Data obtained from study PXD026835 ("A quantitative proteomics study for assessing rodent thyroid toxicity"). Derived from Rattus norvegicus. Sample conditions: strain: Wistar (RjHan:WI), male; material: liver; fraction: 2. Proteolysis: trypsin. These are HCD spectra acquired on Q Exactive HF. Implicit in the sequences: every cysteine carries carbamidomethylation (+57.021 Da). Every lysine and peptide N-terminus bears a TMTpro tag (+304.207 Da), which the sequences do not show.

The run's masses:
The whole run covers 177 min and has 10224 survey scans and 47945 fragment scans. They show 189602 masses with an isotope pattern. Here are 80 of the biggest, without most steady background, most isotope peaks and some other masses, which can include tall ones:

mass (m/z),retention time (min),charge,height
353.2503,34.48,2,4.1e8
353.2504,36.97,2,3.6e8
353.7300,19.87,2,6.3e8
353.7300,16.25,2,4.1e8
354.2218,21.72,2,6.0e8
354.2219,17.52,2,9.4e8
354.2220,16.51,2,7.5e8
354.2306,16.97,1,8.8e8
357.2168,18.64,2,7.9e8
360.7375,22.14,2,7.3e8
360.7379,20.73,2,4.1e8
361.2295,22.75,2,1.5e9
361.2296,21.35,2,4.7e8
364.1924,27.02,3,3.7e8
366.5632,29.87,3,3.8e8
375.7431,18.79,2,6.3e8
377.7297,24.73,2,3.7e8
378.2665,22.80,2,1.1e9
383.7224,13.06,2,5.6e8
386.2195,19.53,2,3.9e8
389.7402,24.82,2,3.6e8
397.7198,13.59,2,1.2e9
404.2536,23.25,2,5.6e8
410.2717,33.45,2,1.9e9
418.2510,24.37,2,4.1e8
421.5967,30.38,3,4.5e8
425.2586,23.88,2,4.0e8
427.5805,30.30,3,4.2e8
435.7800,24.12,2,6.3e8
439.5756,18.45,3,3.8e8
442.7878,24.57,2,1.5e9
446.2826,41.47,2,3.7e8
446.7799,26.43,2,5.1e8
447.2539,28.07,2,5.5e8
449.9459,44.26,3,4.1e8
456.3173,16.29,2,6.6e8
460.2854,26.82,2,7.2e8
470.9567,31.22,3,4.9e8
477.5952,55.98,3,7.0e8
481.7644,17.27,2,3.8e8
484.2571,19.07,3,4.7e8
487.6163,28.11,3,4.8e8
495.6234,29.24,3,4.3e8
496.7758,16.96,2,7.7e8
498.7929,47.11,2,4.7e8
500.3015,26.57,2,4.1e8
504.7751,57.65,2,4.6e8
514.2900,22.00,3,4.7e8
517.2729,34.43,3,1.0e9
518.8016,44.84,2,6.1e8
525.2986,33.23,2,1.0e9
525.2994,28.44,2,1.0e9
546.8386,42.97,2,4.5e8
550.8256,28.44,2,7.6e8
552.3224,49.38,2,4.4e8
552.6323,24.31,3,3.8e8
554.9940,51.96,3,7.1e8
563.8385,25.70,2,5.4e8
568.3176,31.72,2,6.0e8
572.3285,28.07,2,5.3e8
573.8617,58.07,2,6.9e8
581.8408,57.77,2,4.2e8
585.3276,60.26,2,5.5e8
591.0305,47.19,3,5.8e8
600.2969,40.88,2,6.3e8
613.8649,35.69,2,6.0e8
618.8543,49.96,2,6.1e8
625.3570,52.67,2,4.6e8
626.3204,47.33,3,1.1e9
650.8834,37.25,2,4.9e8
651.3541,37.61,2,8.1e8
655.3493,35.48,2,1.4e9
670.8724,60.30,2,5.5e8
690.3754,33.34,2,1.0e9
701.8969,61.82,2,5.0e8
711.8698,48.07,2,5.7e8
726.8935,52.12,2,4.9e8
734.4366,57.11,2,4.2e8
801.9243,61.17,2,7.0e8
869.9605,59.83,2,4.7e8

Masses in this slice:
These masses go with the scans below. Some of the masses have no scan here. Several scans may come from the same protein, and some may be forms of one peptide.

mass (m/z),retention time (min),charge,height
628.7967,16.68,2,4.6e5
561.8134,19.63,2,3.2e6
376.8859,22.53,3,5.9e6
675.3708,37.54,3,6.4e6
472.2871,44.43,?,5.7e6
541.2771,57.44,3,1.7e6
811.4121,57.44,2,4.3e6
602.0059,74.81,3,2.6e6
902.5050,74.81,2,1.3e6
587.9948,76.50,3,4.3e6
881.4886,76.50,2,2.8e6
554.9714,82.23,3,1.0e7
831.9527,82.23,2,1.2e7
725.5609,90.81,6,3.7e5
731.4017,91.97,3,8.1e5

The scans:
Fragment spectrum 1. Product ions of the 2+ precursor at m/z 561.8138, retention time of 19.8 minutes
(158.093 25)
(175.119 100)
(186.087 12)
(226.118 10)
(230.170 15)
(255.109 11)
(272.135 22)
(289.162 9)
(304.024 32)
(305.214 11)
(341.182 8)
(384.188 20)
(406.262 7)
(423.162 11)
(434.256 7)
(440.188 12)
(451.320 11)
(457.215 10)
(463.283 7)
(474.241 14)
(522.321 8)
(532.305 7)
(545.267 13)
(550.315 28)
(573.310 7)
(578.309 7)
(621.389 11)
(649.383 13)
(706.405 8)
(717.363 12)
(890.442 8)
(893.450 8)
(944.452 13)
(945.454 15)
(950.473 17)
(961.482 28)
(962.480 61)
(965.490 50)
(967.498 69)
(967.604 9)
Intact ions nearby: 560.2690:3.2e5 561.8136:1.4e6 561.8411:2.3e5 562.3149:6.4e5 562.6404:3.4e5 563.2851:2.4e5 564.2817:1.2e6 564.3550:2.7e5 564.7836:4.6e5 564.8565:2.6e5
Peptide matches:
#1 TGSVGQNR - almost certain, 99%
Source protein: SUMO-activating enzyme subunit 1 (Sae1, Q6AXQ0)
Peak annotations:
m/z 175.119: y1
m/z 289.162: y2
m/z 474.241: y4
m/z 573.310: y5
m/z 717.363: y7
m/z 406.262: b1
m/z 463.283: b2
m/z 550.315: b3
m/z 649.383: b4
m/z 706.405: b5
m/z 158.093: y1-NH3
m/z 272.135: y2-NH3
m/z 457.215: y4-NH3
m/z 532.305: b3-H2O
m/z 522.321: a3
m/z 621.389: a4
m/z 305.214: tag ion

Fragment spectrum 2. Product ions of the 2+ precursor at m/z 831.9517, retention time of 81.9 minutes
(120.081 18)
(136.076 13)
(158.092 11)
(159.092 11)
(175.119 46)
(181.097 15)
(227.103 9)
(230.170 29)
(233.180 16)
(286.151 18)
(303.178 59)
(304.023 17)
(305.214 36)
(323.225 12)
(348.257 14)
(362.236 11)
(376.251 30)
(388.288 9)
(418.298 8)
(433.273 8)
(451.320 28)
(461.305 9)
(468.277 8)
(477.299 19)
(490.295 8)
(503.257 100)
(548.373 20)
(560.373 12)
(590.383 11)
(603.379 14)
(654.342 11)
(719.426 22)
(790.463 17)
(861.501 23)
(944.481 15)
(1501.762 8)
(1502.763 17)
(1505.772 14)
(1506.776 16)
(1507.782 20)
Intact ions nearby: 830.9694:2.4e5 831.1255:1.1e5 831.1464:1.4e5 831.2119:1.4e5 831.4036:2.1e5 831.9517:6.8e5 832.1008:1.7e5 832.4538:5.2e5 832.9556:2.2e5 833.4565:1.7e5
Peptide matches:
#1 ATLEAAIADAEQR - almost certain, 99%
Source protein: Keratin, type II cytoskeletal 8 (Krt8, Q10758) (or a close relative)
Peak annotations:
m/z 175.119: y1
m/z 303.178: y2
m/z 503.257: y4
m/z 944.481: y9
m/z 376.251: b1
m/z 477.299: b2
m/z 590.383: b3
m/z 719.426: b4
m/z 790.463: b5
m/z 861.501: b6
m/z 158.092: y1-NH3
m/z 286.151: y2-NH3
m/z 348.257: a1
m/z 305.214: tag ion

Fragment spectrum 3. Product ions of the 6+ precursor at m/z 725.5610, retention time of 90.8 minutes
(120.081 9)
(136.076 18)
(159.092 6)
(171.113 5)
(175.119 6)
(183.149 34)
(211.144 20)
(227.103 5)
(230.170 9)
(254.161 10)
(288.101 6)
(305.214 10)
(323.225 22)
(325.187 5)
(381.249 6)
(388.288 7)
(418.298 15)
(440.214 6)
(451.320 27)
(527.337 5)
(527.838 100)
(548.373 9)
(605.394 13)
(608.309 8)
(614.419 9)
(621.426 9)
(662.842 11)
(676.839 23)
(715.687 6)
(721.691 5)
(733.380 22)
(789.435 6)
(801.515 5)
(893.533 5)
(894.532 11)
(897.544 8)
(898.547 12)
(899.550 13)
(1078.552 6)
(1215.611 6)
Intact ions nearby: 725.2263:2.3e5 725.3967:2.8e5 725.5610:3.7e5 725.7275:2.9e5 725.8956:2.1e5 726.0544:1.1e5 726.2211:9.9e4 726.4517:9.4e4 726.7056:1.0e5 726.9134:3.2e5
Peptide matches:
#1 GFKN[+0.9840]FVVTFMVLMARDFATPTLQTSDQSPGK via the M+1 peak - less likely, 35%
#2 GFKNFVVTFMVLMARDFATPTLQ[+0.9840]TSDQSPGK via the M+1 peak - less likely, 10%
#3 GFKNFVVTFMVLMARDFATPTLQTSDQ[+0.9840]SPGK via the M+1 peak - less likely, 10%
#4 LILSETSIFDVLPNFFYHSNQVVRM[+15.9949]AALEVYVRR via the M+1 peak - less likely, 5%
#5 anything else - about even, 40%
Source protein: Ring finger protein 213 (Rnf213, A0A8I6AKP6), if the peptide is right
Peak annotations (first sequence):
m/z 451.320: y1
m/z 605.394: y3
m/z 733.380: y11++
m/z 120.081: imm(F)
m/z 305.214: tag ion

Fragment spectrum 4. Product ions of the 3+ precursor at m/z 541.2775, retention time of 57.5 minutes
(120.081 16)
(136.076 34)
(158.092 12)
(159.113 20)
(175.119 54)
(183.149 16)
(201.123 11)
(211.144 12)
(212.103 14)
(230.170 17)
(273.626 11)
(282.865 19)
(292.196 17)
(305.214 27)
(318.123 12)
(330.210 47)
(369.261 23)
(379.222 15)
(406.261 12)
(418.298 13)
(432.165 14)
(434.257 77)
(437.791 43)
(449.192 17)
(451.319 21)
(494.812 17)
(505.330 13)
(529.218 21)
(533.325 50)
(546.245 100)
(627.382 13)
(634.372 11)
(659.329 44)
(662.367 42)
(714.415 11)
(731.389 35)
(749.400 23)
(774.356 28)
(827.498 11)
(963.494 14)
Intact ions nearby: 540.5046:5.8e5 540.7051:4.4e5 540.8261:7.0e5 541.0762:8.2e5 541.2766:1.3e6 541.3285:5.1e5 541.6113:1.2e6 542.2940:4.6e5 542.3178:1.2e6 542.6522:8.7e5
Peptide matches:
#1 EVESVDLPNCR - almost certain, 99%
Source protein: Serum paraoxonase/arylesterase 2 (Pon2, Q6AXM8)
Peak annotations:
m/z 175.119: y1
m/z 449.192: y3
m/z 546.245: y4
m/z 273.626: y4++
m/z 659.329: y5
m/z 774.356: y6
m/z 434.257: b1
m/z 533.325: b2
m/z 662.367: b3
m/z 749.400: b4
m/z 963.494: b6
m/z 158.092: y1-NH3
m/z 318.123: y2-NH3
m/z 432.165: y3-NH3
m/z 529.218: y4-NH3
m/z 731.389: b4-H2O
m/z 406.261: a1
m/z 505.330: a2
m/z 634.372: a3
m/z 183.149: LP-CO internal
m/z 211.144: LP internal
m/z 212.103: PN internal
m/z 305.214: tag ion

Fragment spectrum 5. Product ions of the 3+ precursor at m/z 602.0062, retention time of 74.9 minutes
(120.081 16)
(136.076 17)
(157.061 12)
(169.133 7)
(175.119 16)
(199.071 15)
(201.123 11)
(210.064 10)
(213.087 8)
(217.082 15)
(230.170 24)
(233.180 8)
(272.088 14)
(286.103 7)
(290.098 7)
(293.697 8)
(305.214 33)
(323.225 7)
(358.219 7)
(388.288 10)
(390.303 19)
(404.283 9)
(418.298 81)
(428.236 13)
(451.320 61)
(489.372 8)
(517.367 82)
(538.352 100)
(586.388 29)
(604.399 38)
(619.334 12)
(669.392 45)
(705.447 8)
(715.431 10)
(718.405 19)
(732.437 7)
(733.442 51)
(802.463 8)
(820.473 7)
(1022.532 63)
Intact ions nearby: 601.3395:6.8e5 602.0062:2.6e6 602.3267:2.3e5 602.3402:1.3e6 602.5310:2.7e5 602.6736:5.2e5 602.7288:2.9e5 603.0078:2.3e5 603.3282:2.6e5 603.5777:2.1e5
Peptide matches:
#1 LVSESSDIMSK - almost certain, 99%
Source protein: Keratin, type II cytoskeletal 8 (Krt8, Q10758) (or a close relative)
Peak annotations:
m/z 451.320: y1
m/z 538.352: y2
m/z 669.392: y3
m/z 418.298: b1
m/z 517.367: b2
m/z 604.399: b3
m/z 733.442: b4
m/z 820.473: b5
m/z 1022.532: b7
m/z 586.388: b3-H2O
m/z 715.431: b4-H2O
m/z 802.463: b5-H2O
m/z 390.303: a1
m/z 489.372: a2
m/z 705.447: a4
m/z 199.071: SE-H2O internal
m/z 217.082: SE internal
m/z 272.088: SSD-H2O internal
m/z 290.098: SSD internal
m/z 305.214: tag ion

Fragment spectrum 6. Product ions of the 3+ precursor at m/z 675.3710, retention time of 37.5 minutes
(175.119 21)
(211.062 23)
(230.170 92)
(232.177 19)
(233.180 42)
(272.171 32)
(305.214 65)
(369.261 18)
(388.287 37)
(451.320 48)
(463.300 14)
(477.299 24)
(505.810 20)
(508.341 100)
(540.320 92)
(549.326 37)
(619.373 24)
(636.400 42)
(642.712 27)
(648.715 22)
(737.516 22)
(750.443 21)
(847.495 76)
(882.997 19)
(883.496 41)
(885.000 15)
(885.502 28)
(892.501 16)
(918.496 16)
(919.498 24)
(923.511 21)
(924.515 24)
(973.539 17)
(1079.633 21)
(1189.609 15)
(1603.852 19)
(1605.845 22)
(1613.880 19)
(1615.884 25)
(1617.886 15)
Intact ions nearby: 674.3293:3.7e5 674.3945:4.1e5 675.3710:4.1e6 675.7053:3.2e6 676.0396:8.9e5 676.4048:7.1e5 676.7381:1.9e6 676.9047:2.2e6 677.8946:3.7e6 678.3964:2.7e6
Peptide matches:
#1 KSGESLPADCPVR - less likely, 35%
#2 anything else - more likely than not, 65%
Source protein: Ring finger protein 213 (Rnf213, A0A8I6AKP6), if the peptide is right
Peak annotations:
m/z 175.119: y1
m/z 737.516: b1
m/z 369.261: b1++
m/z 505.810: b4++
m/z 549.326: b5++
m/z 1079.633: b5-H2O
m/z 540.320: b5-H2O++
m/z 305.214: tag ion

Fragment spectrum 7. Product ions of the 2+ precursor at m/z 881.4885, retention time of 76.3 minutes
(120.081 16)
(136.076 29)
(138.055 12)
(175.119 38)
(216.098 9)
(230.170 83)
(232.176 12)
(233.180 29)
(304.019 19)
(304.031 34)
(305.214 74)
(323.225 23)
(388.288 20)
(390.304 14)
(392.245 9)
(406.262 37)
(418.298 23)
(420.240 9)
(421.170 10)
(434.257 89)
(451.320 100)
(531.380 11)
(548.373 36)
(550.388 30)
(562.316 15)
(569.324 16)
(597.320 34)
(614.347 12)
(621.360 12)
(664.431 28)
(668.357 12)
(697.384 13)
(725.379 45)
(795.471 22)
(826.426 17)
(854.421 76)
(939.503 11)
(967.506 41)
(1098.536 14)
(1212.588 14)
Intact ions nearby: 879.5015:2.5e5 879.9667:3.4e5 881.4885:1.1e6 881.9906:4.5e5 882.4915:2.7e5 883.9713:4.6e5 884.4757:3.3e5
Peptide matches:
#1 EYQELMNVK - almost certain, 99%
Source protein: Keratin, type II cytoskeletal 8 (Krt8, Q10758) (or a close relative)
Peak annotations:
m/z 451.320: y1
m/z 550.388: y2
m/z 664.431: y3
m/z 795.471: y4
m/z 434.257: b1
m/z 597.320: b2
m/z 725.379: b3
m/z 854.421: b4
m/z 967.506: b5
m/z 1098.536: b6
m/z 1212.588: b7
m/z 406.262: a1
m/z 569.324: a2
m/z 697.384: a3
m/z 826.426: a4
m/z 421.170: YQE internal
m/z 136.076: imm(Y)
m/z 305.214: tag ion

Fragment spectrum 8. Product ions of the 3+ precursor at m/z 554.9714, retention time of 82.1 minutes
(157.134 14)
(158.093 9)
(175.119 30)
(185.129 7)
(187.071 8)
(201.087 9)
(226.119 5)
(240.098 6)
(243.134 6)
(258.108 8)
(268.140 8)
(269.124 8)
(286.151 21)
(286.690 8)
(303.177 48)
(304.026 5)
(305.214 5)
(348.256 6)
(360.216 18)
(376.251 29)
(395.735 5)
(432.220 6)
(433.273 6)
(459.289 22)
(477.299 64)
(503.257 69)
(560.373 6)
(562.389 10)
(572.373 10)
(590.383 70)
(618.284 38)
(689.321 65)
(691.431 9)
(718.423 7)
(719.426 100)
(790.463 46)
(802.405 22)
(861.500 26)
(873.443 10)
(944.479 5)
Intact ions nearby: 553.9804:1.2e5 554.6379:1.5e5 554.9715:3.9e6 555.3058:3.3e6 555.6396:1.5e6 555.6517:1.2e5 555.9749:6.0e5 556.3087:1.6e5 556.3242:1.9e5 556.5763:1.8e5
Same neutral mass as scan 2, at another charge and at about the same time. The peaks in common include scan 2's b3, b4, b5, b6, y1, y2, y4 and y9.
Peptide matches:
#1 ATLEAAIADAEQR - almost certain, 99%
Source protein: Keratin, type II cytoskeletal 8 (Krt8, Q10758) (or a close relative)
Peak annotations:
m/z 175.119: y1
m/z 303.177: y2
m/z 432.220: y3
m/z 503.257: y4
m/z 618.284: y5
m/z 689.321: y6
m/z 802.405: y7
m/z 873.443: y8
m/z 944.479: y9
m/z 376.251: b1
m/z 477.299: b2
m/z 590.383: b3
m/z 719.426: b4
m/z 790.463: b5
m/z 861.500: b6
m/z 158.093: y1-NH3
m/z 286.151: y2-NH3
m/z 459.289: b2-H2O
m/z 572.373: b3-H2O
m/z 348.256: a1
m/z 562.389: a3
m/z 691.431: a4
m/z 157.134: AI-CO internal
m/z 185.129: AI internal
m/z 187.071: AD internal
m/z 201.087: EA internal
m/z 240.098: EQ-H2O internal
m/z 243.134: LE internal
m/z 258.108: EQ internal
m/z 305.214: tag ion

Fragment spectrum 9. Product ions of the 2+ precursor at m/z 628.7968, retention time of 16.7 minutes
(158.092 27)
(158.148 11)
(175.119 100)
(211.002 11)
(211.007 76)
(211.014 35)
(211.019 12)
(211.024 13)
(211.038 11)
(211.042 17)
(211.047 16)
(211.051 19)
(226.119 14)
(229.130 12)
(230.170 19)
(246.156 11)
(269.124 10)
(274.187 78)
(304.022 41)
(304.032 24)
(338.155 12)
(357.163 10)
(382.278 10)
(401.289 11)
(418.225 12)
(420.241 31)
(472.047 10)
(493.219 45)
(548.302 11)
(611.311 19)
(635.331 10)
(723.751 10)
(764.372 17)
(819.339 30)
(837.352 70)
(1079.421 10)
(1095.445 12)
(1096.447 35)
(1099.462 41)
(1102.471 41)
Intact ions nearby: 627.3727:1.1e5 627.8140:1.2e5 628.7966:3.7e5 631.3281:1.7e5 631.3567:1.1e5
Peptide matches:
#1 DQSESCAR - highly likely, 90%
Source protein: Ring finger protein 213 (Rnf213, A0A8I6AKP6)
Peak annotations:
m/z 175.119: y1
m/z 246.156: y2
m/z 493.219: y4
m/z 837.352: y7
m/z 420.241: b1
m/z 548.302: b2
m/z 635.331: b3
m/z 764.372: b4
m/z 158.092: y1-NH3
m/z 229.130: y2-NH3
m/z 819.339: y7-H2O

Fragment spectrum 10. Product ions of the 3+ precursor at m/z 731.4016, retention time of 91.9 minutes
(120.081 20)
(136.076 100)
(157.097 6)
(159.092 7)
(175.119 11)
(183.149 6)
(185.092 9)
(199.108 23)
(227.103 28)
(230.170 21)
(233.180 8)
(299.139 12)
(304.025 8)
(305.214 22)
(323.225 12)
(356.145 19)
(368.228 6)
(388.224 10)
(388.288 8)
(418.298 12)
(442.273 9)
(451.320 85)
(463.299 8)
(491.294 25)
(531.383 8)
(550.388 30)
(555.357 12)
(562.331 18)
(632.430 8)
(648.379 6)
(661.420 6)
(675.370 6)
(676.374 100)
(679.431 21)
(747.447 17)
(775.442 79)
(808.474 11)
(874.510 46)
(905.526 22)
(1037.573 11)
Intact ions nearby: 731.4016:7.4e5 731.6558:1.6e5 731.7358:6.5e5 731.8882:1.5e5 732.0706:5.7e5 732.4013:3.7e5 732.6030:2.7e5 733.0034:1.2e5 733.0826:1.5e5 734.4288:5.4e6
Peptide matches:
#1 WANVVYYSPEEVK - almost certain, 99%
Source protein: Serum paraoxonase/arylesterase 2 (Pon2, Q6AXM8)
Peak annotations:
m/z 451.320: y1
m/z 550.388: y2
m/z 679.431: y3
m/z 808.474: y4
m/z 905.526: y5
m/z 491.294: b1
m/z 562.331: b2
m/z 676.374: b3
m/z 775.442: b4
m/z 874.510: b5
m/z 1037.573: b6
m/z 661.420: y3-H2O
m/z 463.299: a1
m/z 648.379: a3
m/z 747.447: a4
m/z 157.097: SP-CO internal
m/z 185.092: SP internal
m/z 199.108: PE-CO internal
m/z 227.103: PE internal
m/z 356.145: PEE internal
m/z 136.076: imm(Y)
m/z 159.092: imm(W)
m/z 305.214: tag ion

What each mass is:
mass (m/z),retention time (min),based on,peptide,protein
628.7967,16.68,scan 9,DQSESCAR,Rnf213
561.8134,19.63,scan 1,TGSVGQNR,Sae1
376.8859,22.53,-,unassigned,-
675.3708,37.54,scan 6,KSGESLPADCPVR (only a guess),"Rnf213, if the peptide is right"
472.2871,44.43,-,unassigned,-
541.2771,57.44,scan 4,EVESVDLPNCR,Pon2
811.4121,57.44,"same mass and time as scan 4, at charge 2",EVESVDLPNCR,Pon2
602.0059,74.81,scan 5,LVSESSDIMSK,Krt8 (or a close relative)
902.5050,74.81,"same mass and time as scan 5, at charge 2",LVSESSDIMSK,Krt8 (or a close relative)
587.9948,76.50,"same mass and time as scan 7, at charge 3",EYQELMNVK,Krt8 (or a close relative)
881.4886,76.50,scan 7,EYQELMNVK,Krt8 (or a close relative)
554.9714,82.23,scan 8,ATLEAAIADAEQR,Krt8 (or a close relative)
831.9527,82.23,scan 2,ATLEAAIADAEQR,Krt8 (or a close relative)
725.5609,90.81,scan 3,GFKN[+0.9840]FVVTFMVLMARDFATPTLQTSDQSPGK via the M+1 peak (only a guess),"Rnf213, if the peptide is right"
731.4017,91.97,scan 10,WANVVYYSPEEVK,Pon2

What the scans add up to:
- Scans 2, 5, 7 and 8: 3 peptides of Keratin, type II cytoskeletal 8 (Krt8, Q10758). These scans cover residues 329-341, 373-381 and 473-483 of its 483 residues. 1 of the peptides could also come from a close relative.
- Scans 4 and 10: 2 peptides of Serum paraoxonase/arylesterase 2 (Pon2, Q6AXM8). These scans cover residues 33-43 and 201-213 of its 354 residues.